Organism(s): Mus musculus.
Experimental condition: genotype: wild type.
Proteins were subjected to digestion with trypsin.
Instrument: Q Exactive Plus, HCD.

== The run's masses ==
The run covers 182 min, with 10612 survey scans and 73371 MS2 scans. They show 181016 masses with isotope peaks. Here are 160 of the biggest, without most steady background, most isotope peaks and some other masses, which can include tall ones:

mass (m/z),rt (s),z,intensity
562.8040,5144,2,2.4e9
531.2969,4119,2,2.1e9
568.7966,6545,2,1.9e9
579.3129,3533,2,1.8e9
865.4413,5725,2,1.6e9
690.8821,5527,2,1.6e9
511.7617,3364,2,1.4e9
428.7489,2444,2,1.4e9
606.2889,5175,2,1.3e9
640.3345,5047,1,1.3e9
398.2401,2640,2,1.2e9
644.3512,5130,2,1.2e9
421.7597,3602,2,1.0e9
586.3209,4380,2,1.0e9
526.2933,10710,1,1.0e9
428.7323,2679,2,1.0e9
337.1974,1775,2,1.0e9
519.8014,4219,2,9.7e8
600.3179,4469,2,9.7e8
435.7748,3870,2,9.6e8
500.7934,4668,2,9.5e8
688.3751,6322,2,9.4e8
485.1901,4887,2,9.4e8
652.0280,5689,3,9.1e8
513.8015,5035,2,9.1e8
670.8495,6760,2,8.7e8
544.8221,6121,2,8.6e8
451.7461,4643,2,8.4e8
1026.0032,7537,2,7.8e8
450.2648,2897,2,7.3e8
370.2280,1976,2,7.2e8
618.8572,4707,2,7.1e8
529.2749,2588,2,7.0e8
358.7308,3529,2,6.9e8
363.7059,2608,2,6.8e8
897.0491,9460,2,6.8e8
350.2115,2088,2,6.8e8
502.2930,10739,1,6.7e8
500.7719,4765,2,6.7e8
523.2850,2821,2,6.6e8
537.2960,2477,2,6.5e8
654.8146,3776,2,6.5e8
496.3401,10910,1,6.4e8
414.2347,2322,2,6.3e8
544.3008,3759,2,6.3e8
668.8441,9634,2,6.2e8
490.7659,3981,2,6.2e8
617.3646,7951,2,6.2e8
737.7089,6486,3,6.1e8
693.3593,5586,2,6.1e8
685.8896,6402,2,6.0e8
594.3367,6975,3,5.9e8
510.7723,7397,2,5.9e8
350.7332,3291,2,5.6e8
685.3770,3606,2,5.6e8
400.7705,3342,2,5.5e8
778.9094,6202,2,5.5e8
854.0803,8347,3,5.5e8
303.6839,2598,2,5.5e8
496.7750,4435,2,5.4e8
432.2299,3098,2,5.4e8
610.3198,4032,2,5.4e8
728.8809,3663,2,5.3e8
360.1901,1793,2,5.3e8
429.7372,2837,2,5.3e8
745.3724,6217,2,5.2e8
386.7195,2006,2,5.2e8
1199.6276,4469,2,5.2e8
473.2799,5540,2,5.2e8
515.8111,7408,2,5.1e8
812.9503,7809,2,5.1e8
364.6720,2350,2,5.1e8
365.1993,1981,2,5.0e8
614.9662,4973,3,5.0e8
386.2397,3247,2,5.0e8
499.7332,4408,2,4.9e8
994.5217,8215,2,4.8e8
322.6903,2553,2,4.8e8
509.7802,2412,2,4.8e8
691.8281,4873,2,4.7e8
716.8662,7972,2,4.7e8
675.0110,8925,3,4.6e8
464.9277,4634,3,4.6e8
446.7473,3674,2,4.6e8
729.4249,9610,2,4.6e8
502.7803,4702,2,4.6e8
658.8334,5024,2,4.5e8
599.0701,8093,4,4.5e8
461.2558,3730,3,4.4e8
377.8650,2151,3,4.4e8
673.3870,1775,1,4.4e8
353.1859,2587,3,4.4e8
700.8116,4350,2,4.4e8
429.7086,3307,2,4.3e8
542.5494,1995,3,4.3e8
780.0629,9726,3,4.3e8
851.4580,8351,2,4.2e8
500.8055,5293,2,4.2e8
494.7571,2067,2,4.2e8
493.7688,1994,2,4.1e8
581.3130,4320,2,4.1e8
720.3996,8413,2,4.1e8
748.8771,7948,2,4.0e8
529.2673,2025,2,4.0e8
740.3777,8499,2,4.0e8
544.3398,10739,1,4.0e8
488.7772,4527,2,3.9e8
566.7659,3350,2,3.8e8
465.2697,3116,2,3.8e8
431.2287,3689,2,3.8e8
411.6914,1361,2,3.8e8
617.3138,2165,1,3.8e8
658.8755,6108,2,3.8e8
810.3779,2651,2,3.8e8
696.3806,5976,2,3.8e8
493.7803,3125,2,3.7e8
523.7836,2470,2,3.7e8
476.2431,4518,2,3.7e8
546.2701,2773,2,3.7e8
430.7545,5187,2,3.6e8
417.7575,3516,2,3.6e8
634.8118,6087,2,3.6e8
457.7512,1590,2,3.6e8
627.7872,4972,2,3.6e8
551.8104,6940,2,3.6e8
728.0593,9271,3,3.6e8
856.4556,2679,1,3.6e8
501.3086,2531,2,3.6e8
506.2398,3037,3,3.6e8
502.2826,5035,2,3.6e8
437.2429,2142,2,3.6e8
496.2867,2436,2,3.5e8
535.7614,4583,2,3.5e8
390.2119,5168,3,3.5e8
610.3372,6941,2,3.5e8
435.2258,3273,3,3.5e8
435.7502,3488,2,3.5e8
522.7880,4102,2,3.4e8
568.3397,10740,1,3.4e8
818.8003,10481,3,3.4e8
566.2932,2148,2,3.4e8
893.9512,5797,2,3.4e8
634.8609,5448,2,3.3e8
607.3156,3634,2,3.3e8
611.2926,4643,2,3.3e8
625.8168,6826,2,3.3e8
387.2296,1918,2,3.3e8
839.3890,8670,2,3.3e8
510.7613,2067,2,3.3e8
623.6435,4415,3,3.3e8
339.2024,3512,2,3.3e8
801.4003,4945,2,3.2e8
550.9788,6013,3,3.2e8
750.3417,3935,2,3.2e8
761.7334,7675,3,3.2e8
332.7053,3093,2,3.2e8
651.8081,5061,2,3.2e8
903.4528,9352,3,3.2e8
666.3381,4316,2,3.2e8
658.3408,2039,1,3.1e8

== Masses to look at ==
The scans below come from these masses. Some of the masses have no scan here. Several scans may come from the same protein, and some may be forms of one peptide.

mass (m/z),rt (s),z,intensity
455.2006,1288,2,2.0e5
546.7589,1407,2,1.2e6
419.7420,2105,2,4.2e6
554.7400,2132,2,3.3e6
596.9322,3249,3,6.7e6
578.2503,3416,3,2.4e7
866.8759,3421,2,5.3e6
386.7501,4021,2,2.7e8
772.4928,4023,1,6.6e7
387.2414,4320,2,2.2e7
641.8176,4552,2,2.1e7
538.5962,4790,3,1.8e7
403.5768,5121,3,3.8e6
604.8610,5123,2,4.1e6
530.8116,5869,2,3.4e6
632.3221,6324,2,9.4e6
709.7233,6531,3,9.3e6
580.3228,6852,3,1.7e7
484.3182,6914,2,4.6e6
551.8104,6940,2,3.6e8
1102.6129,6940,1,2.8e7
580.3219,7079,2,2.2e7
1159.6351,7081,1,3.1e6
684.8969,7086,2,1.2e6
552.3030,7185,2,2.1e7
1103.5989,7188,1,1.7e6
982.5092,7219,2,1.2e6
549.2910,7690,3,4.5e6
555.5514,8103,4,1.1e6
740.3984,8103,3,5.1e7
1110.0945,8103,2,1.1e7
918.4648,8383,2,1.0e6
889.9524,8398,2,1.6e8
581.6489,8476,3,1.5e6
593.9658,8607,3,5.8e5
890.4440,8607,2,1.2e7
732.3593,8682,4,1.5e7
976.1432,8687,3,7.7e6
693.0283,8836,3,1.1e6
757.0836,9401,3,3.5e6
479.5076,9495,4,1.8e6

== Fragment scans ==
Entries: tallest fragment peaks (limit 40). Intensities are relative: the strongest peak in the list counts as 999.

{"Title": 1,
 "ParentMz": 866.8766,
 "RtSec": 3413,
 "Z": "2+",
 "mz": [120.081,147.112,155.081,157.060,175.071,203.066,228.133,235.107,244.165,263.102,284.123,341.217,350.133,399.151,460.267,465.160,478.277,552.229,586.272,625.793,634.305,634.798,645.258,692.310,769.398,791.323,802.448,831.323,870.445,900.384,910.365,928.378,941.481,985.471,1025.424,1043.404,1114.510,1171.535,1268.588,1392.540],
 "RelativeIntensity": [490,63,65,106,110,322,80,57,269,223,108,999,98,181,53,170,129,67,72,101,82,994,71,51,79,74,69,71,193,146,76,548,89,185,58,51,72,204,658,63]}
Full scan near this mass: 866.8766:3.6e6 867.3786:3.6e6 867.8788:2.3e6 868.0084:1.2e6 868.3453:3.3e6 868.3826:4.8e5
Ion assignments: 147.112 (y1 +K), 244.165 (y2 +P), 341.217 (y3 +P), 478.277 (y4 +H), 769.398 (y6 +YQ), 870.445 (y7 +T), 985.471 (y8 +D), 1114.510 (y9 +Q[+0.9840]), 1171.535 (y10 +G), 586.272 (y10^2), 1268.588 (y11 +P), 634.798 (y11^2), 692.310 (y12^2 +D), 203.066 (b2 +SD), 350.133 (b3 +F), 465.160 (b4 +D), 1392.540 (b12), 460.267 (y4-H2O), 625.793 (y11-H2O^2), 175.071 (a2), 155.081 (int PG), 235.107 (int DF-CO), 263.102 (int DF), 284.123 (int PGQ[+0.9840]), 399.151 (int DPGQ[+0.9840]), 120.081 (immonium F)
Sequences that fit:
  SDFDPGQ[+0.9840]DTYQHPPK, 99%
Protein: Aconitate hydratase, mitochondrial (Aco2, Q99KI0)

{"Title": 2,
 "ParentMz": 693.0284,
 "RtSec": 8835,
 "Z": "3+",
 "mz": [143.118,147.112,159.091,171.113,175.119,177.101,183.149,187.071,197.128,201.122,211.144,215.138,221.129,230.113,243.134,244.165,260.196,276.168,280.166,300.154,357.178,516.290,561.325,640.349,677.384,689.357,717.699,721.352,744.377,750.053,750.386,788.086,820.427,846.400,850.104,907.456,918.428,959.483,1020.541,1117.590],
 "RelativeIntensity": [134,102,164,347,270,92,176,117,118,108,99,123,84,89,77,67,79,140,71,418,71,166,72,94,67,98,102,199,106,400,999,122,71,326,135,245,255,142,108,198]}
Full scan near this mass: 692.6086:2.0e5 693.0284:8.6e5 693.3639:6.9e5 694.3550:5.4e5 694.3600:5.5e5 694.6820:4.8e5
Ion assignments: 147.112 (y1 +K), 260.196 (y2 +L), 561.325 (y5 +ATE), 721.352 (y6 +C[+57.0215]), 820.427 (y7 +V), 907.456 (y8 +S), 1020.541 (y9 +L), 1117.590 (y10 +P), 516.290 (b5), 846.400 (b8 +SQD), 959.483 (b9 +L), 171.113 (a2), 357.178 (int QDL)
Sequences that fit:
  TPGLFSQDLPLSVC[+57.0215]ATELK at M+1, 99%
Protein: m7GpppN-mRNA hydrolase NUDT17 (Nudt17, Q9CWD3)

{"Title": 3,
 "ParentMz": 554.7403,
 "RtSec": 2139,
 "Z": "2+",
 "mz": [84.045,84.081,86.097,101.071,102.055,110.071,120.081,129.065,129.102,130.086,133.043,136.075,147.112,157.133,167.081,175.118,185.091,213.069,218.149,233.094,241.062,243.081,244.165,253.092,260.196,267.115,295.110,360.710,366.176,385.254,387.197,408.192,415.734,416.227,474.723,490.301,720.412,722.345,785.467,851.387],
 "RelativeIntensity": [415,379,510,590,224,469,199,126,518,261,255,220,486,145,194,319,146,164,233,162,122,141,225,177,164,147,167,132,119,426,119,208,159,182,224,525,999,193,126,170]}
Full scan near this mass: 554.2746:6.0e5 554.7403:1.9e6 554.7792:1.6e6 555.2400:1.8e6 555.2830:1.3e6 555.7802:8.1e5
Ion assignments: 147.112 (y1 +K), 218.149 (y2 +A), 722.345 (y6), 851.387 (y7 +E), 474.723 (y8^2 +P), 129.102 (y1-H2O), 130.086 (y1-NH3), 133.043 (a1), 84.045 (immonium E-H2O), 84.081 (immonium K-NH3), 102.055 (immonium E), 120.081 (immonium F)
Sequences that fit:
  C[+57.0215]PENFNEAK, 99%
Protein: Metabotropic glutamate receptor 3 (Grm3, Q9QYS2) (or a close relative)

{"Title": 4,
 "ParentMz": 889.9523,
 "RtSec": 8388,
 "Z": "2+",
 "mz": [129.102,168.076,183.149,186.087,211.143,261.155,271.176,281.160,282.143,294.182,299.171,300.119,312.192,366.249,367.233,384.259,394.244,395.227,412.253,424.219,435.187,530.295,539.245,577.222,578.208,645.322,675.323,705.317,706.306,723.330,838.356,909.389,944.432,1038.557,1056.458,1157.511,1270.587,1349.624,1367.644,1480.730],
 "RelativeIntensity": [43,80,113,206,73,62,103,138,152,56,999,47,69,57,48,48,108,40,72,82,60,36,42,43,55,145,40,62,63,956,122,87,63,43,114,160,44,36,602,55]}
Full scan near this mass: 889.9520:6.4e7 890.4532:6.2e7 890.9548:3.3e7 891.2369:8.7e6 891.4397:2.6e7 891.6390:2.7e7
Ion assignments: 261.155 (y2 +NK), 424.219 (y3 +Y), 539.245 (y4 +D), 723.330 (y6 +PS), 838.356 (y7 +D), 909.389 (y8 +A), 1056.458 (y9 +F), 1157.511 (y10 +T), 1270.587 (y11 +L), 1367.644 (y12 +P), 1480.730 (y13 +L), 186.087 (b2 +QG), 299.171 (b3 +L), 412.253 (b4 +L), 129.102 (y1-H2O), 705.317 (y6-H2O), 706.306 (y6-NH3), 1349.624 (y12-H2O), 675.323 (y12-H2O^2), 168.076 (b2-H2O), 281.160 (b3-H2O), 282.143 (b3-NH3), 394.244 (b4-H2O), 395.227 (b4-NH3), 1038.557 (b10-H2O), 271.176 (a3), 384.259 (a4), 183.149 (int LP-CO), 211.143 (int LP), 294.182 (int PLT-H2O), 300.119 (int DPS), 312.192 (int PLT), 435.187 (int TFAD), 530.295 (int PLTFA), 577.222 (int PSDYN), 645.322 (int PLTFAD)
Sequences that fit:
  QGLLPLTFADPSDYNK, 99%
Protein: Aconitate hydratase, mitochondrial (Aco2, Q99KI0)

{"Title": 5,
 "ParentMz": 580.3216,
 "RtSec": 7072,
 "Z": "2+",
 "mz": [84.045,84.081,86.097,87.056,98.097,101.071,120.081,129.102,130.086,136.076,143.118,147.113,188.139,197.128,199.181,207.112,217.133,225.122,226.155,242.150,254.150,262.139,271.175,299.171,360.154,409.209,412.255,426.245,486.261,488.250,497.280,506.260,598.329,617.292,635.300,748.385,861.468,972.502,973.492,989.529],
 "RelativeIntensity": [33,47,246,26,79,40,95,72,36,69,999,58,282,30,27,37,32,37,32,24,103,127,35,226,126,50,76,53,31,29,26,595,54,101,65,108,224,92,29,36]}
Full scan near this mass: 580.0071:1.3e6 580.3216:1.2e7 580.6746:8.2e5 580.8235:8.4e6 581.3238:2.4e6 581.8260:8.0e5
Ion assignments: 147.113 (y1 +K), 262.139 (y2 +D), 409.209 (y3 +F), 506.260 (y4 +P), 635.300 (y5 +E), 748.385 (y6 +L), 861.468 (y7 +L), 989.529 (y8 +Q), 299.171 (b2 +[+57.0215]-LQ), 412.255 (b3 +L), 129.102 (y1-H2O), 130.086 (y1-NH3), 488.250 (y4-H2O), 617.292 (y5-H2O), 972.502 (y8-NH3), 486.261 (y8-H2O^2), 143.118 (a1), 271.175 (a2), 242.150 (int QL), 360.154 (int PFD), 84.045 (immonium E-H2O), 84.081 (immonium K-NH3), 86.097 (immonium L/I), 101.071 (immonium Q), 120.081 (immonium F)
Sequences that fit:
  [+57.0215]-LQLLEPFDK, 90%
Protein: Aconitate hydratase, mitochondrial (Aco2, Q99KI0)

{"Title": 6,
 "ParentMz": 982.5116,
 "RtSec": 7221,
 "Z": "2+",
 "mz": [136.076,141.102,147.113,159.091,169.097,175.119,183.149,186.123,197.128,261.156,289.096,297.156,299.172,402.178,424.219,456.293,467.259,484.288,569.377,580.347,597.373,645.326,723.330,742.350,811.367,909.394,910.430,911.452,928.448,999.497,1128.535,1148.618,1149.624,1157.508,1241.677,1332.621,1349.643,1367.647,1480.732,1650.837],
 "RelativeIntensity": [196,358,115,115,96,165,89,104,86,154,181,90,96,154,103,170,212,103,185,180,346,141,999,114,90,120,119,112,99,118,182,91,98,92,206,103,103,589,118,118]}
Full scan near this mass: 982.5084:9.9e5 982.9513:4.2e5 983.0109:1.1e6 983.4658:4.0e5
Relative to scan 4, the neutral mass is about 185.12 Da heavier. Recurring here: that scan's y2, y3, y6, y8, y10, y12 and y13. Moved by the same mass: that scan's b3 to 484.288 (b4 here), b4 to 597.373 (b5 here).
Ion assignments: 147.113 (y1 +K), 261.156 (y2 +N), 424.219 (y3 +Y), 723.330 (y6 +PSD), 909.394 (y8 +AD), 1157.508 (y10 +TF), 1367.647 (y12 +PL), 1480.732 (y13 +L), 1650.837 (y15 +GL), 186.123 (b1 +[+57.0215]-K), 484.288 (b4 +QGL), 597.373 (b5 +L), 1349.643 (y12-H2O), 297.156 (b2-NH3), 467.259 (b4-NH3), 580.347 (b5-NH3), 456.293 (a4), 569.377 (a5), 299.172 (int QGL), 645.326 (int PLTFAD), 136.076 (immonium Y)
Sequences that fit:
  [+57.0215]-KQGLLPLTFADPSDYNK, 70%
  K[+57.0215]QGLLPLTFADPSDYNK, 20%
The doubt is over which residue is modified.
Protein: Aconitate hydratase, mitochondrial (Aco2, Q99KI0)

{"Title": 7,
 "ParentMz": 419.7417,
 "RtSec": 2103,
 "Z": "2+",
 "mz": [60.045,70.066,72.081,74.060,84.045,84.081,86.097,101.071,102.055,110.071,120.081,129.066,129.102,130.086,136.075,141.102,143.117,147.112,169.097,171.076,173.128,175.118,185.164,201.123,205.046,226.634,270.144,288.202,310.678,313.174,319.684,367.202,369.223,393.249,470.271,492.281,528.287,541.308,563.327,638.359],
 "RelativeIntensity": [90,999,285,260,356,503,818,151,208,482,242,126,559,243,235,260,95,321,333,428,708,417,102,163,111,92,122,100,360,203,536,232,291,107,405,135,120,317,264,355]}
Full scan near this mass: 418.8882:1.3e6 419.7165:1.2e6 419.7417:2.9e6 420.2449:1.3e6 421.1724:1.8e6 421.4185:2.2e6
Ion assignments: 175.118 (y1 +R), 369.223 (y3 +PP), 470.271 (y4 +T), 541.308 (y5 +A), 638.359 (y6 +P), 319.684 (y6^2), 201.123 (b2 +TV), 226.634 (y4-H2O^2), 310.678 (y6-H2O^2), 74.060 (a1), 173.128 (a2), 141.102 (int PA-CO), 169.097 (int PA), 270.144 (int PAT), 70.066 (immonium P), 72.081 (immonium V)
Sequences that fit:
  TVPATPPR, 99%
Protein: SH3-containing GRB2-like protein 3-interacting protein 1 (Sgip1, Q8VD37)

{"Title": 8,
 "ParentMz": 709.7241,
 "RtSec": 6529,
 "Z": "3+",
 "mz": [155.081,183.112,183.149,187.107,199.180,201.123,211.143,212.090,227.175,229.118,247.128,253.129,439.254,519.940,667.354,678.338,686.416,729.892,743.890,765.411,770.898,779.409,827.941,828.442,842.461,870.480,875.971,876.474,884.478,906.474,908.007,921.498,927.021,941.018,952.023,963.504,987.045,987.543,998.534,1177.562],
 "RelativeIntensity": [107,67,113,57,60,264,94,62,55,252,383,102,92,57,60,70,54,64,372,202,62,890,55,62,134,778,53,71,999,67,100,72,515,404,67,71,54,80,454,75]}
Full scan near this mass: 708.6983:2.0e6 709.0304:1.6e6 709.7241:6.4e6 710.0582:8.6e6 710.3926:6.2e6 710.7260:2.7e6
Ion assignments: 247.128 (y2 +DL), 908.007 (y17^2), 987.045 (y19^2 +AS), 155.081 (b2 +GP), 667.354 (b7), 906.474 (b10 +PAA), 743.890 (b15^2), 779.409 (b16^2 +A), 827.941 (b17^2 +P), 884.478 (b18^2 +L), 941.018 (b19^2 +L), 998.534 (b20^2 +D), 229.118 (y2-H2O), 770.898 (b16-NH3^2), 875.971 (b18-NH3^2), 183.149 (int PL-CO), 199.180 (int LL-CO), 211.143 (int PL), 227.175 (int LL), 439.254 (int PLLD), 828.442 (b17^2 iso1), 876.474 (b18-NH3^2 iso1), 987.543 (y19^2 iso1)
Sequences that fit:
  GPASPTRPAAPRPTEAPLLDL, 99%
Protein: Isoform 6 of Dynamin-1 (Dnm1, P39053-6)

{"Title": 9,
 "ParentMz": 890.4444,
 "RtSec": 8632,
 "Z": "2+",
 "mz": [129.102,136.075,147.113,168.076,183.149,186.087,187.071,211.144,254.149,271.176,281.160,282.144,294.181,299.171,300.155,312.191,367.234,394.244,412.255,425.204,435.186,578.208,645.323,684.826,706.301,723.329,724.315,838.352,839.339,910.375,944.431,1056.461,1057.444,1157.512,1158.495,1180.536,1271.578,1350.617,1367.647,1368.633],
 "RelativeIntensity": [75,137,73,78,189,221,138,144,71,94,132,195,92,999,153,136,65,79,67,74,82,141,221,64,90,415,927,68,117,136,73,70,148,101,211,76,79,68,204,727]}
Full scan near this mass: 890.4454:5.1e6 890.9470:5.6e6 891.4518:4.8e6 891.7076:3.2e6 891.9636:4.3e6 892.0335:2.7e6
Relative to scan 4, this peptide measures about 0.98 Da heavier. The peaks in common include scan 4's b2, b3 and b4. Shifted by that mass: that scan's y3 to 425.204, y6 to 724.315, y7 to 839.339, y8 to 910.375, y9 to 1057.444.
Ion assignments: 147.113 (y1 +K), 425.204 (y3 +YN[+0.9840]), 724.315 (y6 +PSD), 839.339 (y7 +D), 910.375 (y8 +A), 1057.444 (y9 +F), 1158.495 (y10 +T), 1271.578 (y11 +L), 1368.633 (y12 +P), 684.826 (y12^2), 186.087 (b2 +QG), 299.171 (b3 +L), 412.255 (b4 +L), 129.102 (y1-H2O), 706.301 (y6-H2O), 1350.617 (y12-H2O), 168.076 (b2-H2O), 281.160 (b3-H2O), 282.144 (b3-NH3), 394.244 (b4-H2O), 271.176 (a3), 183.149 (int LP-CO), 187.071 (int AD), 211.144 (int LP), 294.181 (int PLT-H2O), 312.191 (int PLT), 435.186 (int TFAD), 578.208 (int PSDYN[+0.9840]), 645.323 (int PLTFAD), 136.075 (immonium Y)
Sequences that fit:
  QGLLPLTFADPSDYN[+0.9840]K, 98%
Protein: Aconitate hydratase, mitochondrial (Aco2, Q99KI0)

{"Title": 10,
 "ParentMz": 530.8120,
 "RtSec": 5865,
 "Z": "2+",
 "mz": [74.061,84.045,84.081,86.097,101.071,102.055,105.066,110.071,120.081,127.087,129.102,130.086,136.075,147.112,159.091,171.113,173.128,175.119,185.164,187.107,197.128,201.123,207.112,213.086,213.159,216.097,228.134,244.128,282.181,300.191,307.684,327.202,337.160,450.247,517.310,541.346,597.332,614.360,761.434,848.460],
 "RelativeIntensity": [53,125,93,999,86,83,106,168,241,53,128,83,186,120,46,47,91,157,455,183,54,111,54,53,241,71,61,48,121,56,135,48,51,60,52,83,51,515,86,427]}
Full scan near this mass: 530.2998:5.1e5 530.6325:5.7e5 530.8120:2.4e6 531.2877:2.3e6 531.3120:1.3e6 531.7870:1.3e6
Ion assignments: 175.119 (y1 +R), 517.310 (y5), 614.360 (y6 +P), 307.684 (y6^2), 761.434 (y7 +F), 848.460 (y8 +S), 213.159 (b2 +VL), 300.191 (b3 +S), 282.181 (b3-H2O), 185.164 (a2), 171.113 (int GI), 173.128 (int LS-CO), 201.123 (int LS), 74.061 (immonium T), 86.097 (immonium L/I), 120.081 (immonium F)
Sequences that fit:
  VLSFPAGITR, 99%
Protein: SH3-containing GRB2-like protein 3-interacting protein 1 (Sgip1, Q8VD37)

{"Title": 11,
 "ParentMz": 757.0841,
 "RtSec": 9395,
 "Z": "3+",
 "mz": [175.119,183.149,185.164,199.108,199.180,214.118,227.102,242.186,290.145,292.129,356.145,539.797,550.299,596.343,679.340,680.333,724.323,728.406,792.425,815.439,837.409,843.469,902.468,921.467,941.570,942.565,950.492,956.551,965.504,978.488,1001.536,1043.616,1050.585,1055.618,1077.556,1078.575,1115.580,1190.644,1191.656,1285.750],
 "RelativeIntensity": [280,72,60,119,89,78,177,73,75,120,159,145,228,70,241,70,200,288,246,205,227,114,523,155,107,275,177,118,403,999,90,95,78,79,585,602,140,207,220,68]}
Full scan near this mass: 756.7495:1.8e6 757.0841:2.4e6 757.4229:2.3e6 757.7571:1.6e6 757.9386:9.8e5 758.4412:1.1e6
Ion assignments: 175.119 (y1 +R), 728.406 (y7), 815.439 (y8 +S), 902.468 (y9 +S), 1001.536 (y10 +V), 1115.580 (y11 +N), 1078.575 (y21^2), 843.469 (b8), 956.551 (b9 +L), 1055.618 (b10 +V), 199.180 (a2)
Sequences that fit:
  ILGPLADYLVVNVSSPNTAGLR, 90%
Protein: Dihydroorotate dehydrogenase (quinone), mitochondrial (Dhodh, O35435)
Probably mixed in: KIPPGAEASNILVGELEFLDR (3+), giving 242.186 (b2), 290.145 (y2), 550.299 (y4), 679.340 (y5), 792.425 (y6), 921.467 (y7), 965.504 (b10), 978.488 (y8), 1077.556 (y9), 1190.644 (y10)

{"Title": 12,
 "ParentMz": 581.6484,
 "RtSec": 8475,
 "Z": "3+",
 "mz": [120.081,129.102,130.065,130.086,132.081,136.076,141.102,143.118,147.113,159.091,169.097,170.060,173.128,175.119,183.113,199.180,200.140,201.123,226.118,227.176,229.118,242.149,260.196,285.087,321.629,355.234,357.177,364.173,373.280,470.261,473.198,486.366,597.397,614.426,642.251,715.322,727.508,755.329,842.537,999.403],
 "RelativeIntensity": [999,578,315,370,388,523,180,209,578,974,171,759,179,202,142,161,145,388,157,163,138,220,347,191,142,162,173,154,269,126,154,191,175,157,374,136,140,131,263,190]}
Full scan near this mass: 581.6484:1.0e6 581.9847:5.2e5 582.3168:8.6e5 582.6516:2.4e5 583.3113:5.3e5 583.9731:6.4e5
Ion assignments: 147.113 (y1 +K), 260.196 (y2 +I), 373.280 (y3 +L), 486.366 (y4 +I), 614.426 (y5 +Q), 727.508 (y6 +L), 842.537 (y7 +D), 129.102 (y1-H2O), 130.086 (y1-NH3), 597.397 (y5-NH3), 642.251 (b5-NH3), 321.629 (b5-NH3^2), 755.329 (b6-NH3), 999.403 (b8-NH3), 355.234 (int LQI), 357.177 (int DLQ), 470.261 (int DLQI), 473.198 (int DGK[+57.0215]D), 159.091 (immonium W)
Sequences that fit:
  WDGK[+57.0215]DLEDLQILIK, 60%
  WDGKD[+57.0215]LEDLQILIK, 10%
The doubt is over which residue is modified.
Protein: Aconitate hydratase, mitochondrial (Aco2, Q99KI0), if the peptide is right

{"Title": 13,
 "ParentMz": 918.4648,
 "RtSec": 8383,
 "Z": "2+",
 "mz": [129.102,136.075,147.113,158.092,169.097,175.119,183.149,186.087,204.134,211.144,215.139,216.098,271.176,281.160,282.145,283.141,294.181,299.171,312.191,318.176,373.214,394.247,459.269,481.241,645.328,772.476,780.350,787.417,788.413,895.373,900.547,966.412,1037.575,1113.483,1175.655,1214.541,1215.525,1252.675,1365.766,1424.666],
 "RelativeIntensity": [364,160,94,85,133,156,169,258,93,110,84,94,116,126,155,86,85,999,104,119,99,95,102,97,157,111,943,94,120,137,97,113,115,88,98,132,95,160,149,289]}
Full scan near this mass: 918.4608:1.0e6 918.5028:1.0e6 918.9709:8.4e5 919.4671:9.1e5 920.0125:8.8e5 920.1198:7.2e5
Ion assignments: none made
Sequences that fit: no peptide assigned

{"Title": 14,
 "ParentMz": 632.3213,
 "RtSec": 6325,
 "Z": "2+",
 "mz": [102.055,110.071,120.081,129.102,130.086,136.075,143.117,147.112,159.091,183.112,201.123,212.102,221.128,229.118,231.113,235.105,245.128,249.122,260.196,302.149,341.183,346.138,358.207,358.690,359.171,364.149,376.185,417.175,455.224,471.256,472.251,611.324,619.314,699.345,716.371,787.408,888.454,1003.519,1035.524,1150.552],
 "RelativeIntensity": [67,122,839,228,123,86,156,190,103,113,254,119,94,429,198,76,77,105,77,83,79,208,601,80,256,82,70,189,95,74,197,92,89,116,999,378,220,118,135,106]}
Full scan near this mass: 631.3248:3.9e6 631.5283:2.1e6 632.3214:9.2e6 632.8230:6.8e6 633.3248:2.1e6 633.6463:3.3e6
Ion assignments: 147.112 (y1 +K), 358.207 (y3 +PN), 472.251 (y4 +N), 619.314 (y5 +F), 716.371 (y6 +P), 358.690 (y6^2), 787.408 (y7 +A), 888.454 (y8 +T), 1035.524 (y9 +F), 1150.552 (y10 +N[+0.9840]), 229.118 (b2 +IN[+0.9840]), 376.185 (b3 +F), 129.102 (y1-H2O), 130.086 (y1-NH3), 341.183 (y3-NH3), 455.224 (y4-NH3), 699.345 (y6-NH3), 201.123 (a2), 212.102 (int NP), 221.128 (int FT-CO), 231.113 (int FT-H2O), 245.128 (int PF), 249.122 (int FT), 346.138 (int N[+0.9840]FT-H2O), 359.171 (int PFN), 364.149 (int N[+0.9840]FT), 120.081 (immonium F)
Sequences that fit:
  IN[+0.9840]FTAPFNPNK, 99%
Protein: Metabotropic glutamate receptor 3 (Grm3, Q9QYS2)

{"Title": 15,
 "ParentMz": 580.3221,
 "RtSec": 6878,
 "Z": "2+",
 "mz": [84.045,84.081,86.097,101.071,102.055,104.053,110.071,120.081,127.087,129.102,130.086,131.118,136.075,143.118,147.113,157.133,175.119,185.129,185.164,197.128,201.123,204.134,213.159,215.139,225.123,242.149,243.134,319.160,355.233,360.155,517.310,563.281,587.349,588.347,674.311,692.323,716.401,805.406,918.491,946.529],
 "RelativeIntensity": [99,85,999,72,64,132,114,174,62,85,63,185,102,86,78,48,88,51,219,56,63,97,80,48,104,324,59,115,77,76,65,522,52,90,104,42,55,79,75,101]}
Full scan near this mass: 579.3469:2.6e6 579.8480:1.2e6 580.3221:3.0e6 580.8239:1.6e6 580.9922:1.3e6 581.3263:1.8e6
Ion assignments: 147.113 (y1 +K), 319.160 (y2 +D[+57.0215]), 563.281 (y4 +PF), 692.323 (y5 +E), 805.406 (y6 +L), 918.491 (y7 +L), 242.149 (b2 +LQ), 355.233 (b3 +L), 129.102 (y1-H2O), 130.086 (y1-NH3), 674.311 (y5-H2O), 225.123 (b2-NH3), 215.139 (int LE-CO), 243.134 (int LE), 84.045 (immonium E-H2O), 84.081 (immonium K-NH3), 86.097 (immonium L/I), 101.071 (immonium Q), 102.055 (immonium E), 120.081 (immonium F)
Sequences that fit:
  LQLLEPFD[+57.0215]K, 75%
Protein: Aconitate hydratase, mitochondrial (Aco2, Q99KI0), if the peptide is right

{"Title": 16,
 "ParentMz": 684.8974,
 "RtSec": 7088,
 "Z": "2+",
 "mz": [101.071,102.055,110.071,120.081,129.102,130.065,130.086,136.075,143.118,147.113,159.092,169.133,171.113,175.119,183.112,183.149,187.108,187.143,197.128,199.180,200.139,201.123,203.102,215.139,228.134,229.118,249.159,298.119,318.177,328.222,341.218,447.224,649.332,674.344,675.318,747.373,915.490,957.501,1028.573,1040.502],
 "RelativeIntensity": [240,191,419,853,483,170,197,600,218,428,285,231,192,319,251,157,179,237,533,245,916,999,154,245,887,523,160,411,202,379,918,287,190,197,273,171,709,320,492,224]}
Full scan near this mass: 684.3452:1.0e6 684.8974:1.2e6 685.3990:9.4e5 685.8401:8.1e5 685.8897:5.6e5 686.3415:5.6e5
Ion assignments: 147.113 (y1 +K), 318.177 (y3 +NG), 447.224 (y4 +E), 674.344 (y6 +NI), 915.490 (y9 +GAI), 1028.573 (y10 +I), 228.134 (b2 +NL), 341.218 (b3 +L), 129.102 (y1-H2O), 130.086 (y1-NH3), 187.108 (y2-NH3), 200.139 (a2), 102.055 (immonium E)
Sequences that fit:
  NLLIGAINIENGK, 99%
Protein: Aconitate hydratase, mitochondrial (Aco2, Q99KI0)

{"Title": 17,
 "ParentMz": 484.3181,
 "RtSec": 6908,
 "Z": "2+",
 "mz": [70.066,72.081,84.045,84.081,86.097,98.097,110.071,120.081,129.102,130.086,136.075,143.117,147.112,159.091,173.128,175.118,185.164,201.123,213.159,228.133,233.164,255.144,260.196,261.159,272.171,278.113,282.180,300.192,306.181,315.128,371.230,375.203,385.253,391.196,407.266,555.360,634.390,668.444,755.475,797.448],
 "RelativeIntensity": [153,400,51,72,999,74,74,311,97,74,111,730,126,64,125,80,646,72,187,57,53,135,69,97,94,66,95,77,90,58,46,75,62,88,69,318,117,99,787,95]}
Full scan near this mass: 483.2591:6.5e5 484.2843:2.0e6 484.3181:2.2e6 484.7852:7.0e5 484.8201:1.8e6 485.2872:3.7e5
Ion assignments: 175.118 (y1 +R), 272.171 (y2 +P), 385.253 (y3 +L), 555.360 (y5 +GL), 668.444 (y6 +L), 755.475 (y7 +S), 213.159 (b2 +VI), 300.192 (b3 +S), 255.144 (y2-NH3), 282.180 (b3-H2O), 185.164 (a2), 173.128 (int IS-CO), 201.123 (int IS), 371.230 (int ISLG), 70.066 (immonium P), 72.081 (immonium V), 86.097 (immonium L/I)
Sequences that fit:
  VISLGLLPR, 99%
Protein: Dihydroorotate dehydrogenase (quinone), mitochondrial (Dhodh, O35435)

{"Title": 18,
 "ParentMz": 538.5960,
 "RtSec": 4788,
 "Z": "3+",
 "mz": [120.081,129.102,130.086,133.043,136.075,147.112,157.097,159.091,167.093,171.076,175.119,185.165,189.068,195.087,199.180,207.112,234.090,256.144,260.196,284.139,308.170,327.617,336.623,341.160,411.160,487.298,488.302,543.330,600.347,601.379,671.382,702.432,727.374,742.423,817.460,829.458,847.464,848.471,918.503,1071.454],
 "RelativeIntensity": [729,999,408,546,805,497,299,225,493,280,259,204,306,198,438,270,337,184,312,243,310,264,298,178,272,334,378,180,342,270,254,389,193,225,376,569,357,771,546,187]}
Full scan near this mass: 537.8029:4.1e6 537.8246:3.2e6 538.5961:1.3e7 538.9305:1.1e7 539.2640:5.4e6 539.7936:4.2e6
Ion assignments: 147.112 (y1 +K), 260.196 (y2 +L), 543.330 (y4 +PW), 600.347 (y5 +G), 671.382 (y6 +A), 742.423 (y7 +A), 829.458 (y8 +S), 727.374 (y13^2), 336.623 (b5^2), 1071.454 (b10), 129.102 (y1-H2O), 130.086 (y1-NH3), 327.617 (b5-H2O^2), 133.043 (a1), 234.090 (a2), 341.160 (int GPW), 411.160 (int TDH[+57.0215]), 159.091 (immonium W)
Sequences that fit:
  C[+57.0215]TTDH[+57.0215]ISAAGPWLK, 45%
  [+57.0215]-C[+57.0215]TTDHISAAGPWLK, 25%
The doubt is over which residue is modified.
Protein: Aconitate hydratase, mitochondrial (Aco2, Q99KI0), if the peptide is right

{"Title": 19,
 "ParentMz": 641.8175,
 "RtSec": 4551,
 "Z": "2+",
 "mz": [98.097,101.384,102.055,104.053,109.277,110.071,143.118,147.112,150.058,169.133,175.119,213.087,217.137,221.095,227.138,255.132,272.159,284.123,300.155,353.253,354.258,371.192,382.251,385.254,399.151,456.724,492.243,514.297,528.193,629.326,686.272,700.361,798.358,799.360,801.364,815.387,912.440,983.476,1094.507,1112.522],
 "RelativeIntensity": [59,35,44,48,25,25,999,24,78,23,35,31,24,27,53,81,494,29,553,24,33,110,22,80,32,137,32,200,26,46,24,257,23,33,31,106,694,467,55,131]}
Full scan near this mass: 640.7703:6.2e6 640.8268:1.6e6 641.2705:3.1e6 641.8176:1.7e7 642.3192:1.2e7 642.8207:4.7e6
Ion assignments: 175.119 (y1 +R), 385.254 (y3 +LP), 514.297 (y4 +E), 629.326 (y5 +D), 700.361 (y6 +A), 815.387 (y7 +D), 912.440 (y8 +P), 456.724 (y8^2), 983.476 (y9 +A), 492.243 (y9^2), 1112.522 (y10 +E), 300.155 (b2 +[+57.0215]-LE), 371.192 (b3 +A), 798.358 (y7-NH3), 1094.507 (y10-H2O), 143.118 (a1), 272.159 (a2), 213.087 (int PD), 284.123 (int APD), 399.151 (int PDAD), 528.193 (int PDADE), 102.055 (immonium E)
Sequences that fit:
  [+57.0215]-LEAPDADELPR, 75%
Protein: Aconitate hydratase, mitochondrial (Aco2, Q99KI0), if the peptide is right

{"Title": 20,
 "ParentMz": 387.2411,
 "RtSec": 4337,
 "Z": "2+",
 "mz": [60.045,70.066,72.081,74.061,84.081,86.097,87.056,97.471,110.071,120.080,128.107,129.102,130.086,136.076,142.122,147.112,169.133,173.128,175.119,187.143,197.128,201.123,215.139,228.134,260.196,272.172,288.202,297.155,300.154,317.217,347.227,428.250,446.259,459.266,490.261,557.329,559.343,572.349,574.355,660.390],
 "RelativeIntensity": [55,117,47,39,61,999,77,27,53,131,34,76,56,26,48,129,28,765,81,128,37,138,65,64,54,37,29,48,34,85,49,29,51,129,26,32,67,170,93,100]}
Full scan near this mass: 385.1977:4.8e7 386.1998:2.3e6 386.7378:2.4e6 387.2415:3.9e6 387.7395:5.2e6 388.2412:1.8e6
Ion assignments: 147.112 (y1 +K), 317.217 (y3 +VA), 446.259 (y4 +E), 559.343 (y5 +L), 660.390 (y6 +T), 215.139 (b2 +IT), 129.102 (y1-H2O), 130.086 (y1-NH3), 201.123 (y2-NH3), 428.250 (y4-H2O), 197.128 (b2-H2O), 187.143 (a2), 300.154 (int EVA), 72.081 (immonium V), 74.061 (immonium T), 84.081 (immonium K-NH3), 86.097 (immonium L/I)
Sequences that fit:
  ITLEVAK, 50%
  LTIQ[+0.9840]GLK, 40%
The evidence is split between these peptides.
Protein: V-type proton ATPase catalytic subunit A (Atp6v1a, P50516), if the peptide is right

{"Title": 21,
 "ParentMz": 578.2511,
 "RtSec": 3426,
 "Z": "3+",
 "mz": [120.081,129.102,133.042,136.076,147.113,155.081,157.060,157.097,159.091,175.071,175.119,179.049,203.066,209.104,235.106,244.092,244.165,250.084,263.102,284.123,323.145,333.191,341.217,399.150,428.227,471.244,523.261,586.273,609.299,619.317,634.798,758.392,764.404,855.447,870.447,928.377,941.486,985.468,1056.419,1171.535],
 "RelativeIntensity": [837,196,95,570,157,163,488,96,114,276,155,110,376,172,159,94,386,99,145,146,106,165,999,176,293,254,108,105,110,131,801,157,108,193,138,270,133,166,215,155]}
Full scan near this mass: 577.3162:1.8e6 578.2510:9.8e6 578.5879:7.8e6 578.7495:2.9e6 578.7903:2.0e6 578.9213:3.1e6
Same neutral mass as scan 1, at another charge and at about the same time. Recurring here: scan 1's y1, y2, y3, y7, y8, y10, y10^2 and y11^2.
Ion assignments: 147.113 (y1 +K), 244.165 (y2 +P), 341.217 (y3 +P), 870.447 (y7), 985.468 (y8 +D), 1171.535 (y10 +GQ[+0.9840]), 586.273 (y10^2), 634.798 (y11^2 +P), 203.066 (b2 +SD), 129.102 (y1-H2O), 175.071 (a2), 155.081 (int PG), 235.106 (int DF-CO), 263.102 (int DF), 284.123 (int PGQ[+0.9840]), 399.150 (int DPGQ[+0.9840]), 120.081 (immonium F), 136.076 (immonium Y)
Sequences that fit:
  SDFDPGQ[+0.9840]DTYQHPPK, 95%
Protein: Aconitate hydratase, mitochondrial (Aco2, Q99KI0)

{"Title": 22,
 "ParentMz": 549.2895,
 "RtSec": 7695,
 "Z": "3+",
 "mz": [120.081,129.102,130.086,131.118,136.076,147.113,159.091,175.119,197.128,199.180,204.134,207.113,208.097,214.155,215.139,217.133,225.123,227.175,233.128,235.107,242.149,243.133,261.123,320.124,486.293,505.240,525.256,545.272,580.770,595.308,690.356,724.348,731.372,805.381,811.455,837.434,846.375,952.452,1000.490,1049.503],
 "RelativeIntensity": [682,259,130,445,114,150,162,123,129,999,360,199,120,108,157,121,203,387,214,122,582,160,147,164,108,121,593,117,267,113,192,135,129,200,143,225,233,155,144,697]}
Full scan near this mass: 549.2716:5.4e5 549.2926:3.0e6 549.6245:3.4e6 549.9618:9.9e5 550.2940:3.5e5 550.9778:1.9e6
Ion assignments: 147.113 (y1 +K), 204.134 (y2 +G), 505.240 (y4 +WD), 690.356 (y5 +K[+57.0215]), 805.381 (y6 +D), 952.452 (y7 +F), 1049.503 (y8 +P), 525.256 (y8^2), 242.149 (b2 +LQ), 129.102 (y1-H2O), 130.086 (y1-NH3), 580.770 (y9-H2O^2), 225.123 (b2-NH3), 214.155 (a2), 199.180 (int LL-CO), 215.139 (int LE-CO), 227.175 (int LL), 243.133 (int LE), 545.272 (int PFDK[+57.0215]), 846.375 (int PFDK[+57.0215]WD), 120.081 (immonium F), 159.091 (immonium W)
Sequences that fit:
  LQLLEPFDK[+57.0215]WDGK, 90%
Protein: Aconitate hydratase, mitochondrial (Aco2, Q99KI0)

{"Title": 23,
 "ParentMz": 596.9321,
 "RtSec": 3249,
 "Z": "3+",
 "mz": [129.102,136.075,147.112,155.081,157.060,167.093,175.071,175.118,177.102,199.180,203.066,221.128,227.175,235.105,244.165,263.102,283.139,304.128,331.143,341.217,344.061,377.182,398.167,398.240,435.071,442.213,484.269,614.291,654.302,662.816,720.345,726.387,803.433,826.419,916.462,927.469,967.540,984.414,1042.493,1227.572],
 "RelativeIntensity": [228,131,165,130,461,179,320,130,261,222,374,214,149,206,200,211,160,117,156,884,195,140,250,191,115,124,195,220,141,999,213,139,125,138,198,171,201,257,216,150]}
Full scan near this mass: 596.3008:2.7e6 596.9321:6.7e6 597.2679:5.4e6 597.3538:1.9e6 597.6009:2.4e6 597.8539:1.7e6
Compared with scan 1, this peptide measures about 56.04 Da heavier. Shared peaks include that scan's b2, y1, y2 and y3. Moved by the same mass, divided by the ion's charge: that scan's y10 to 1227.572, y10^2 to 614.291, y11^2 to 662.816.
Ion assignments: 147.112 (y1 +K), 244.165 (y2 +P), 341.217 (y3 +P), 826.419 (y6 +YQH[+57.0215]), 927.469 (y7 +T), 1042.493 (y8 +D), 1227.572 (y10 +GQ), 614.291 (y10^2), 662.816 (y11^2 +P), 203.066 (b2 +SD), 129.102 (y1-H2O), 654.302 (y11-NH3^2), 175.071 (a2), 155.081 (int PG), 235.105 (int DF-CO), 263.102 (int DF), 283.139 (int PGQ), 398.167 (int DPGQ), 136.075 (immonium Y)
Sequences that fit:
  SDFDPGQDTYQH[+57.0215]PPK, 70%
Protein: Aconitate hydratase, mitochondrial (Aco2, Q99KI0), if the peptide is right

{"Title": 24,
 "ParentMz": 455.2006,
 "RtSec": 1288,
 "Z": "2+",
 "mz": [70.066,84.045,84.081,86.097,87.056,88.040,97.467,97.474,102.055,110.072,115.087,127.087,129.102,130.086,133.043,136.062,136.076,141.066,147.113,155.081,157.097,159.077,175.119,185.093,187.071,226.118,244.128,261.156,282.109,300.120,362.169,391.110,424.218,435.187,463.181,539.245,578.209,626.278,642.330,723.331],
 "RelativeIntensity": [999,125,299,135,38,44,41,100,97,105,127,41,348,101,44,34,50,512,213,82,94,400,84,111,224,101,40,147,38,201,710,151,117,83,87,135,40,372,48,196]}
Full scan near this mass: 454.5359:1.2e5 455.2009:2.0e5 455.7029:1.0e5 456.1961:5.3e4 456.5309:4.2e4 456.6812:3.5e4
Compared with scan 4, the neutral mass is about 869.50 Da lighter. Shared peaks include scan 4's y2, y3, y4 and y6.
Ion assignments: 147.113 (y1 +K), 261.156 (y2 +N), 424.218 (y3 +Y), 539.245 (y4 +D), 626.278 (y5 +S), 723.331 (y6 +P), 362.169 (y6^2), 187.071 (b2 +AD), 129.102 (y1-H2O), 130.086 (y1-NH3), 244.128 (y2-NH3), 159.077 (a2), 157.097 (int PS-CO), 185.093 (int PS), 282.109 (int DPS-H2O), 300.120 (int DPS), 463.181 (int PSDY), 70.066 (immonium P), 84.081 (immonium K-NH3), 87.056 (immonium N), 88.040 (immonium D), 136.076 (immonium Y)
Sequences that fit:
  ADPSDYNK, 99%
Protein: Aconitate hydratase, mitochondrial (Aco2, Q99KI0)

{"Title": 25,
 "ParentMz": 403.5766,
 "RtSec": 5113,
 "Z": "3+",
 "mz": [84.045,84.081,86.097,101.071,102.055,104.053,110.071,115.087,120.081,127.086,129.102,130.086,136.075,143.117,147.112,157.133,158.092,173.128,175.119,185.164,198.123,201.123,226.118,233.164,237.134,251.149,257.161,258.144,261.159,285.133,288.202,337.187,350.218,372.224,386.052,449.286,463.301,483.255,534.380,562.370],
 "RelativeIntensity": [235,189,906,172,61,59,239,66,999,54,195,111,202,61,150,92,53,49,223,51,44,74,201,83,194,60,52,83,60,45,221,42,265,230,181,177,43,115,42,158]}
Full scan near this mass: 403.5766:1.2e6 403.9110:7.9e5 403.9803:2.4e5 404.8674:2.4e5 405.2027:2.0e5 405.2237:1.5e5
Ion assignments: 147.112 (y1 +K), 372.224 (y3 +PQ), 237.134 (b2 +VH), 350.218 (b3 +I), 449.286 (b4 +V), 562.370 (b5 +L), 129.102 (y1-H2O), 130.086 (y1-NH3), 257.161 (y2-H2O), 258.144 (y2-NH3), 483.255 (y4-NH3), 198.123 (int QP-CO), 226.118 (int QP), 233.164 (int LF-CO), 251.149 (int HI), 261.159 (int LF), 463.301 (int HIVL), 84.045 (immonium Q-NH3), 84.081 (immonium K-NH3), 86.097 (immonium L/I), 101.071 (immonium Q), 110.071 (immonium H), 120.081 (immonium F)
Sequences that fit:
  VHIVLFQPQK, 99%
Protein: Metabotropic glutamate receptor 3 (Grm3, Q9QYS2)

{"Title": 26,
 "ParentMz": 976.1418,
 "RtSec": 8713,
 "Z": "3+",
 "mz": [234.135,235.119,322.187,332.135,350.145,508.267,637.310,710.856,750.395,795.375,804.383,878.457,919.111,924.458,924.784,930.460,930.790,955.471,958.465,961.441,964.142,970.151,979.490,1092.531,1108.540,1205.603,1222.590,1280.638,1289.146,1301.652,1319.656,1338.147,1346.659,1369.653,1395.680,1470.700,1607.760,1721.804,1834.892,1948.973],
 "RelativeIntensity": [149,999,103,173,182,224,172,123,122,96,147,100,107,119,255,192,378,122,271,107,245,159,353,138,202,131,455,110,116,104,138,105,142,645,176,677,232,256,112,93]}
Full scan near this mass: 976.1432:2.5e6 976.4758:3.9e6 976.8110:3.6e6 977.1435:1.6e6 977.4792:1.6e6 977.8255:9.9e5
Ion assignments: 322.187 (y2 +FR), 508.267 (y3 +W), 637.310 (y4 +E), 750.395 (y5 +I), 878.457 (y6 +Q), 979.490 (y7 +T), 1108.540 (y8 +E), 1222.590 (y9 +N), 1369.653 (y10 +F), 1470.700 (y11 +T), 1607.760 (y12 +H), 804.383 (y12^2), 1721.804 (y13 +N), 1834.892 (y14 +L), 1289.146 (y21^2), 1346.659 (y22^2 +N[+0.9840]), 930.460 (y23^3 +P), 235.119 (b2 +HP), 350.145 (b3 +N[+0.9840]), 1092.531 (b10), 1205.603 (b11 +L), 1319.656 (b12 +N), 795.375 (y12-H2O^2), 1280.638 (y21-NH3^2), 1338.147 (y22-NH3^2), 332.135 (b3-H2O), 961.441 (b9-H2O), 1301.652 (b12-H2O), 930.790 (y23^3 iso1)
Sequences that fit:
  HPN[+0.9840]GTQETILLNHTFNETQIEWFR, 99%
Protein: Aconitate hydratase, mitochondrial (Aco2, Q99KI0)

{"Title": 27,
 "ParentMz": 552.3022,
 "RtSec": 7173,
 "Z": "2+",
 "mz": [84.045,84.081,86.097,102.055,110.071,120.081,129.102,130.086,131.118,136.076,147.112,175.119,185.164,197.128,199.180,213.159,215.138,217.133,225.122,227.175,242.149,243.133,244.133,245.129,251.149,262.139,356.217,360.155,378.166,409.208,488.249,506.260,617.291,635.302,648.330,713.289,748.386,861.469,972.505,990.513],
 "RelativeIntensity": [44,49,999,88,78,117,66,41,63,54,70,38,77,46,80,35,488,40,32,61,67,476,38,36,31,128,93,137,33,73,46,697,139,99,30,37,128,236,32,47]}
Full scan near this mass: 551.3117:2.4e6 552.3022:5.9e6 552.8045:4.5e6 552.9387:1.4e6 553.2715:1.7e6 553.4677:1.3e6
Against scan 5, this peptide measures about 56.04 Da lighter. Recurring here: that scan's y1, y2, y3, y4, y5, y6 and y7. Shifted by that mass: scan 5's b2 to 243.133, b3 to 356.217.
Ion assignments: 147.112 (y1 +K), 262.139 (y2 +D), 409.208 (y3 +F), 506.260 (y4 +P), 635.302 (y5 +E), 748.386 (y6 +L), 861.469 (y7 +L), 990.513 (y8 +Q[+0.9840]), 243.133 (b2 +LQ[+0.9840]), 356.217 (b3 +L), 129.102 (y1-H2O), 130.086 (y1-NH3), 488.249 (y4-H2O), 617.291 (y5-H2O), 972.505 (y8-H2O), 225.122 (b2-H2O), 215.138 (a2), 199.180 (int LL-CO), 217.133 (int PF-CO), 227.175 (int LL), 245.129 (int PF), 360.155 (int PFD), 84.045 (immonium E-H2O), 84.081 (immonium K-NH3), 86.097 (immonium L/I), 102.055 (immonium E), 120.081 (immonium F)
Sequences that fit:
  LQ[+0.9840]LLEPFDK, 99%
Protein: Aconitate hydratase, mitochondrial (Aco2, Q99KI0)

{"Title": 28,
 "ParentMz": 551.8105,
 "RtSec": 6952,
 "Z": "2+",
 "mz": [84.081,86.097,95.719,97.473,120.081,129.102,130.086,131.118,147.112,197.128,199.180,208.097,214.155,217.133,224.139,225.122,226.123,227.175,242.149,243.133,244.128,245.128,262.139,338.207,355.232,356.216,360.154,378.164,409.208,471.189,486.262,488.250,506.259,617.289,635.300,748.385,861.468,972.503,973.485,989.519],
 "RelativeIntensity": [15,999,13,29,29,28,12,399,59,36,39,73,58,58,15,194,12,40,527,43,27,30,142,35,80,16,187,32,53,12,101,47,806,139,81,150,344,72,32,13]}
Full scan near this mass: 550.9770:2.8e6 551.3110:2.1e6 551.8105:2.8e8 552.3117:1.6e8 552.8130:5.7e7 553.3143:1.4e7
Relative to scan 5, the neutral mass is about 57.02 Da lighter. Shared peaks include scan 5's y1, y2, y3, y4, y5, y6, y7 and y8. Shifted by that mass: that scan's b2 to 242.149, b3 to 355.232.
Ion assignments: 147.112 (y1 +K), 262.139 (y2 +D), 409.208 (y3 +F), 506.259 (y4 +P), 635.300 (y5 +E), 748.385 (y6 +L), 861.468 (y7 +L), 989.519 (y8 +Q), 242.149 (b2 +LQ), 355.232 (b3 +L), 129.102 (y1-H2O), 130.086 (y1-NH3), 244.128 (y2-H2O), 488.250 (y4-H2O), 617.289 (y5-H2O), 972.503 (y8-NH3), 486.262 (y8-H2O^2), 224.139 (b2-H2O), 225.122 (b2-NH3), 338.207 (b3-NH3), 214.155 (a2), 199.180 (int LL-CO), 217.133 (int PF-CO), 227.175 (int LL), 243.133 (int LE), 245.128 (int PF), 356.216 (int LLE), 360.154 (int PFD), 84.081 (immonium K-NH3), 86.097 (immonium L/I), 120.081 (immonium F), 226.123 (b2-NH3 iso1)
Sequences that fit:
  LQLLEPFDK, 99%
Protein: Aconitate hydratase, mitochondrial (Aco2, Q99KI0)

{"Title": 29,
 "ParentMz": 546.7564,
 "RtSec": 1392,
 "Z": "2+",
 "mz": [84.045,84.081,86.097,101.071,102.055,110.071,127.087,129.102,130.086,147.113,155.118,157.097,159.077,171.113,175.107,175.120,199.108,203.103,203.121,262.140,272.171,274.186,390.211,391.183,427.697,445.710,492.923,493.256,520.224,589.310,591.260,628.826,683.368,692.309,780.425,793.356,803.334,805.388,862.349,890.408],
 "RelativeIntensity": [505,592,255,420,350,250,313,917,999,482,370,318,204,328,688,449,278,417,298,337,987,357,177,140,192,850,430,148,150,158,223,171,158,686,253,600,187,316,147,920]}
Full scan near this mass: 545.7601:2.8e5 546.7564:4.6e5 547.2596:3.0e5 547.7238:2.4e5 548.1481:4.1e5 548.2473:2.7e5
Ion assignments: 147.113 (y1 +K), 262.140 (y2 +D), 391.183 (y3 +E), 520.224 (y4 +E), 591.260 (y5 +A), 692.309 (y6 +T), 793.356 (y7 +T), 890.408 (y8 +P), 445.710 (y8^2), 203.103 (b2 +TT), 129.102 (y1-H2O), 130.086 (y1-NH3), 175.107 (a2), 171.113 (int TP-CO), 199.108 (int TP), 84.045 (immonium E-H2O), 84.081 (immonium K-NH3), 102.055 (immonium E)
Sequences that fit:
  TTPTTAEEDK, 99%
Protein: m7GpppN-mRNA hydrolase NUDT17 (Nudt17, Q9CWD3)

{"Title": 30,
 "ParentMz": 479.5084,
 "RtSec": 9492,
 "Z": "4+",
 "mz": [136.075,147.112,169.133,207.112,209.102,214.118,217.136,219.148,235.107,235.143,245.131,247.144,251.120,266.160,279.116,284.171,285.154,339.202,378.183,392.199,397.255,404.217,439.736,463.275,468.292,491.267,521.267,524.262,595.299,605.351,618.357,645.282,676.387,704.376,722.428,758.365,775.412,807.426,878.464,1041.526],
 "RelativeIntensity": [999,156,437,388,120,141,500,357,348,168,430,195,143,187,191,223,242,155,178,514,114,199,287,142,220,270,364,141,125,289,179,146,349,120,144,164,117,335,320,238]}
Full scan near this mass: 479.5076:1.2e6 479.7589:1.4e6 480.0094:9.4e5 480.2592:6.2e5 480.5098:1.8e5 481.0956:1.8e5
Ion assignments: 147.112 (y1 +K), 284.171 (y2 +H), 397.255 (y3 +L), 468.292 (y4 +A), 605.351 (y5 +H), 676.387 (y6 +A), 807.426 (y7 +M), 404.217 (y7^2), 878.464 (y8 +A), 439.736 (y8^2), 1041.526 (y9 +Y), 521.267 (y9^2), 245.131 (b2 +IM), 392.199 (b3 +F), 491.267 (b4 +V), 704.376 (b6 +VN), 775.412 (b7 +A), 266.160 (y2-H2O), 217.136 (a2), 463.275 (a4), 207.112 (int YA-CO), 209.102 (int AH), 214.118 (int VN), 219.148 (int FV-CO), 235.107 (int YA), 247.144 (int FV), 251.120 (int MF-CO), 279.116 (int MF), 285.154 (int VNA), 378.183 (int MFV), 136.075 (immonium Y)
Sequences that fit:
  IMFVVNAVYAMAHALHK, 99%
Protein: Metabotropic glutamate receptor 3 (Grm3, Q9QYS2)

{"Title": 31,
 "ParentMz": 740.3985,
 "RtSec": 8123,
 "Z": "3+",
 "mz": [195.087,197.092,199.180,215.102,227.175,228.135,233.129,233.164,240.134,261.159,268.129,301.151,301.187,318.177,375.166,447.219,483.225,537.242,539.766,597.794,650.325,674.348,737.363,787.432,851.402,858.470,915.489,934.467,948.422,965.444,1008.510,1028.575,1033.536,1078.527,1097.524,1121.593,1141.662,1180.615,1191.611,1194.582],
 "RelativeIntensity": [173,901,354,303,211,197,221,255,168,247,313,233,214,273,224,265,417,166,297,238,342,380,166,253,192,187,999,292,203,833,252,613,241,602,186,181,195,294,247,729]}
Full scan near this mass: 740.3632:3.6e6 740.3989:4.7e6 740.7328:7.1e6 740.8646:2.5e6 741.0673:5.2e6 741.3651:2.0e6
Relative to scan 16, the neutral mass is about 850.39 Da heavier. Shared peaks include scan 16's y3, y4, y6, y9 and y10. Shifted by that mass: scan 16's b2 to 1078.527 (b10 here), b3 to 1191.611 (b11 here).
Ion assignments: 318.177 (y3 +NGK), 447.219 (y4 +E), 674.348 (y6 +NI), 787.432 (y7 +I), 858.470 (y8 +A), 915.489 (y9 +G), 1028.575 (y10 +I), 1141.662 (y11 +L), 195.087 (b2 +GH), 537.242 (b5 +LDN), 650.325 (b6 +I), 737.363 (b7 +S), 851.402 (b8 +N), 965.444 (b9 +N), 483.225 (b9^2), 1078.527 (b10 +L), 539.766 (b10^2), 1191.611 (b11 +L), 301.151 (y3-NH3), 948.422 (b9-NH3), 199.180 (int LL-CO), 227.175 (int LL), 228.135 (int NI)
Sequences that fit:
  GHLDNISNNLLIGAINIENGK, 99%
Protein: Aconitate hydratase, mitochondrial (Aco2, Q99KI0)

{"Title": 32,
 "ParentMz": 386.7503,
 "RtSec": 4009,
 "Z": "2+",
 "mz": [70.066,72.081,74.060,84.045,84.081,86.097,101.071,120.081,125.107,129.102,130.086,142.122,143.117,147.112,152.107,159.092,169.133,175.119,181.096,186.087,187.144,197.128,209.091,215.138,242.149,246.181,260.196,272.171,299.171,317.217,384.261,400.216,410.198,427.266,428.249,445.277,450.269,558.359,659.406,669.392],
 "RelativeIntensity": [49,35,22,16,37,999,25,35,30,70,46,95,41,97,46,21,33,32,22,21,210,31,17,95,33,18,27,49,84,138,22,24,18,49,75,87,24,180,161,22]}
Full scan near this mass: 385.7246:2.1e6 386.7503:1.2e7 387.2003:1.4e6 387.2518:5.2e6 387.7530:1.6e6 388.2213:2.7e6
Ion assignments: 147.112 (y1 +K), 260.196 (y2 +L), 317.217 (y3 +G), 445.277 (y4 +Q), 558.359 (y5 +I), 659.406 (y6 +T), 215.138 (b2 +LT), 129.102 (y1-H2O), 130.086 (y1-NH3), 427.266 (y4-H2O), 428.249 (y4-NH3), 197.128 (b2-H2O), 187.144 (a2), 186.087 (int QG), 242.149 (int IQ), 299.171 (int IQG), 400.216 (int TIQG), 74.060 (immonium T), 84.045 (immonium Q-NH3), 84.081 (immonium K-NH3), 86.097 (immonium L/I), 101.071 (immonium Q)
Sequences that fit:
  LTIQGLK, 99%
Protein: Aconitate hydratase, mitochondrial (Aco2, Q99KI0)

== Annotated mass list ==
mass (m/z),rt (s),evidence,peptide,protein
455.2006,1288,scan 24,ADPSDYNK,Aco2
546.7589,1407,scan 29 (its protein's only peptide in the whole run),TTPTTAEEDK,Nudt17 (rests on one peptide)
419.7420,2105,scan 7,TVPATPPR,Sgip1
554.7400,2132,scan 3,C[+57.0215]PENFNEAK,Grm3 (or a close relative)
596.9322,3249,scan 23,SDFDPGQDTYQH[+57.0215]PPK (uncertain),"Aco2, if the peptide is right"
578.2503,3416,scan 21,SDFDPGQ[+0.9840]DTYQHPPK,Aco2
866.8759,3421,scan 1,SDFDPGQ[+0.9840]DTYQHPPK,Aco2
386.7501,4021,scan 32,LTIQGLK,Aco2
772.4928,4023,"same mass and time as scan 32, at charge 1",LTIQGLK,Aco2
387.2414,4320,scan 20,ITLEVAK (only a guess),"Atp6v1a, if the peptide is right"
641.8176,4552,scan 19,[+57.0215]-LEAPDADELPR (uncertain),"Aco2, if the peptide is right"
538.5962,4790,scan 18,C[+57.0215]TTDH[+57.0215]ISAAGPWLK (only a guess),"Aco2, if the peptide is right"
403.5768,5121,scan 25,VHIVLFQPQK,Grm3
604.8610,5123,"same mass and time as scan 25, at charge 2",VHIVLFQPQK,Grm3
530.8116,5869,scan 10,VLSFPAGITR,Sgip1
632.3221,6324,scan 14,IN[+0.9840]FTAPFNPNK,Grm3
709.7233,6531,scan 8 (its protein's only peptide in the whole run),GPASPTRPAAPRPTEAPLLDL,Dnm1 (rests on one peptide)
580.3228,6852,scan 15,LQLLEPFD[+57.0215]K (uncertain),"Aco2, if the peptide is right"
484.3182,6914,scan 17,VISLGLLPR,Dhodh
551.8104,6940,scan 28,LQLLEPFDK,Aco2
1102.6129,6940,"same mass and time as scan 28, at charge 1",LQLLEPFDK,Aco2
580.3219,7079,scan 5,[+57.0215]-LQLLEPFDK,Aco2
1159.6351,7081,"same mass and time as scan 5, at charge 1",[+57.0215]-LQLLEPFDK,Aco2
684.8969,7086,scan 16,NLLIGAINIENGK,Aco2
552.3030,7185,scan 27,LQ[+0.9840]LLEPFDK,Aco2
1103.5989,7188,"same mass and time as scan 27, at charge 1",LQ[+0.9840]LLEPFDK,Aco2
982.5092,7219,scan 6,[+57.0215]-KQGLLPLTFADPSDYNK (site uncertain),Aco2
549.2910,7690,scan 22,LQLLEPFDK[+57.0215]WDGK,Aco2
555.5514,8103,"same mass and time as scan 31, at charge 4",GHLDNISNNLLIGAINIENGK,Aco2
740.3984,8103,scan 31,GHLDNISNNLLIGAINIENGK,Aco2
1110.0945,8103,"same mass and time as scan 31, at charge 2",GHLDNISNNLLIGAINIENGK,Aco2
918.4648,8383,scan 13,unknown,-
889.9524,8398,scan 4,QGLLPLTFADPSDYNK,Aco2
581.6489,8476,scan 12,WDGK[+57.0215]DLEDLQILIK (uncertain),"Aco2, if the peptide is right"
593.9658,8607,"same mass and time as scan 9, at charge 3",QGLLPLTFADPSDYN[+0.9840]K,Aco2
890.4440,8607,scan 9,QGLLPLTFADPSDYN[+0.9840]K,Aco2
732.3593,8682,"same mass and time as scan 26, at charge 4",HPN[+0.9840]GTQETILLNHTFNETQIEWFR,Aco2
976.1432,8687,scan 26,HPN[+0.9840]GTQETILLNHTFNETQIEWFR,Aco2
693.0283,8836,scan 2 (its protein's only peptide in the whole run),TPGLFSQDLPLSVC[+57.0215]ATELK at M+1,Nudt17 (rests on one peptide)
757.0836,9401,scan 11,ILGPLADYLVVNVSSPNTAGLR,Dhodh
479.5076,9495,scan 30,IMFVVNAVYAMAHALHK,Grm3

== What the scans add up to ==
- Scans 1, 4, 5, 6, 9, 16, 21, 22, 24, 26, 27, 28, 31 and 32: 10 peptides of Aconitate hydratase, mitochondrial (Aco2, Q99KI0). These scans cover residues 535-549, 565-577, 608-628, 701-717, 724-730 and 744-767 of its 780 residues. Scans 12, 15, 18, 19 and 23 may belong here too.
- Scans 2 and 29: 2 peptides of m7GpppN-mRNA hydrolase NUDT17 (Nudt17, Q9CWD3). These scans cover residues 231-249 and 267-276 of its 296 residues.
- Scans 3, 14, 25 and 30: 4 peptides of Metabotropic glutamate receptor 3 (Grm3, Q9QYS2). These scans cover residues 390-406, 438-448, 761-769 and 823-832 of its 879 residues. 1 of the peptides could also come from a close relative.
- Scans 7 and 10: 2 peptides of SH3-containing GRB2-like protein 3-interacting protein 1 (Sgip1, Q8VD37). These scans cover residues 255-262 and 569-578 of its 806 residues.
- Scans 11 and 17: 2 peptides of Dihydroorotate dehydrogenase (quinone), mitochondrial (Dhodh, O35435). These scans cover residues 61-69 and 200-221 of its 395 residues.